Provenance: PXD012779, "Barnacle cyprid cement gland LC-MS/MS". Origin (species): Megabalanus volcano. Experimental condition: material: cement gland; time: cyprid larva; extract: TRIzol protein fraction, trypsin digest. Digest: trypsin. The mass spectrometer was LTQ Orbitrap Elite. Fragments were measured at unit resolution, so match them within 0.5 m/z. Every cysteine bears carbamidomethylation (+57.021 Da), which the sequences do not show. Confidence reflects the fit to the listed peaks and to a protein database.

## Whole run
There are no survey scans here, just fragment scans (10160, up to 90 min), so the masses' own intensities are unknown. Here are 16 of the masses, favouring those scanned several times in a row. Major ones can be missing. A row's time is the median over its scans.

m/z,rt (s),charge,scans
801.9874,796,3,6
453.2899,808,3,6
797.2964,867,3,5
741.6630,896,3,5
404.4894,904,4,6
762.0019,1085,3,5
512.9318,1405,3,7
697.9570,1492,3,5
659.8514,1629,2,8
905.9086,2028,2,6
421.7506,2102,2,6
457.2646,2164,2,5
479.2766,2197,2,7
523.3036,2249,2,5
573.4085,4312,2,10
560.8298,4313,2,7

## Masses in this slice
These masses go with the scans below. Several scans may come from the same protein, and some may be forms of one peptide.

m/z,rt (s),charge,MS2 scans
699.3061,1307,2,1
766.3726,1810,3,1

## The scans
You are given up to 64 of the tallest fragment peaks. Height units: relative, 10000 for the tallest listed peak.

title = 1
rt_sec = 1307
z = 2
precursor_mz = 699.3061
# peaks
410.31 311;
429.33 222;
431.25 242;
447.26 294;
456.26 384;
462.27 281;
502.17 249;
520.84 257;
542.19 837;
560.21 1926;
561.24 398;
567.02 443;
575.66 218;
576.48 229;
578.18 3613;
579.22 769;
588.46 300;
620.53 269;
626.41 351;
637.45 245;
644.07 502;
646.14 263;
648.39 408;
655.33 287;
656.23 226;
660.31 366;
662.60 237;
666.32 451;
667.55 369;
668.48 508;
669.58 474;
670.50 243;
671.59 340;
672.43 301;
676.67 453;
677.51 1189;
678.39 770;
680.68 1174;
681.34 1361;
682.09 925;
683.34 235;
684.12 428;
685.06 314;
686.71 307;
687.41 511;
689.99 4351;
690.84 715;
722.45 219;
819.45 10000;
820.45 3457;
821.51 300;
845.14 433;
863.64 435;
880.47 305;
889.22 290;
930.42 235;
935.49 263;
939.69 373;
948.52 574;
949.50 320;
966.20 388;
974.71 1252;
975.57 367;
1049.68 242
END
What each peak is:
431.25 → b(4)-H2O
462.27 → y(4)
560.21 → b(5)-H2O
561.24 → b(5)-H2O isotope
578.18 → b(5)
579.22 → b(5) isotope
689.99 → precursor-H2O++
722.45 → y(6)
819.45 → y(7)
820.45 → y(7) isotope
930.42 → y(8)-H2O
935.49 → b(8)
948.52 → y(8)
949.50 → y(8) isotope
1049.68 → y(9)
Putative IDs:
  MDTTEPPYSEAR with an M+1 precursor | secure, 99%

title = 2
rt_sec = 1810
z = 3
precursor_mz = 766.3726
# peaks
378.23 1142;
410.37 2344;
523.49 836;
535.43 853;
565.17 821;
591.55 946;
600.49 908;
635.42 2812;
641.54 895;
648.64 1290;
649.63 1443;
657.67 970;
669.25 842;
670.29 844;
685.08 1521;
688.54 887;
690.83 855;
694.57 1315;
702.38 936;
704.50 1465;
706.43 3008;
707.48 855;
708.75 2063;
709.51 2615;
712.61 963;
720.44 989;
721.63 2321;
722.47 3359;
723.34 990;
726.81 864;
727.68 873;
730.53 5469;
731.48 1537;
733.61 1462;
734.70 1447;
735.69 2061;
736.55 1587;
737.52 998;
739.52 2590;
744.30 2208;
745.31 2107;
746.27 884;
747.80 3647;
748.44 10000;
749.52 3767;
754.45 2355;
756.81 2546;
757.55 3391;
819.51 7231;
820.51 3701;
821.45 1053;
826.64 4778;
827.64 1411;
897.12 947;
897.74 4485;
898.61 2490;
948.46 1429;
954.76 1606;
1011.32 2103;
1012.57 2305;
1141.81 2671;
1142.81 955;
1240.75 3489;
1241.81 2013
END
What each peak is:
410.37 → y(7)++
722.47 → y(6)
723.34 → y(6) isotope
730.53 → b(13)-H2O++
739.52 → b(13)++
819.51 → y(7)
820.51 → y(7) isotope
897.74 → y(16)++
948.46 → y(8)
954.76 → y(17)++
1011.32 → y(18)++
Putative IDs:
  QM[Oxidation]IIGVNKMDTTEPPYSEAR with an M+1 precursor | uncertain, 55%

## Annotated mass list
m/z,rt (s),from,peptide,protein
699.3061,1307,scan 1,MDTTEPPYSEAR with an M+1 precursor,EF1
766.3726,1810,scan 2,QM[Oxidation]IIGVNKMDTTEPPYSEAR with an M+1 precursor (uncertain),"EF1, if the peptide is right"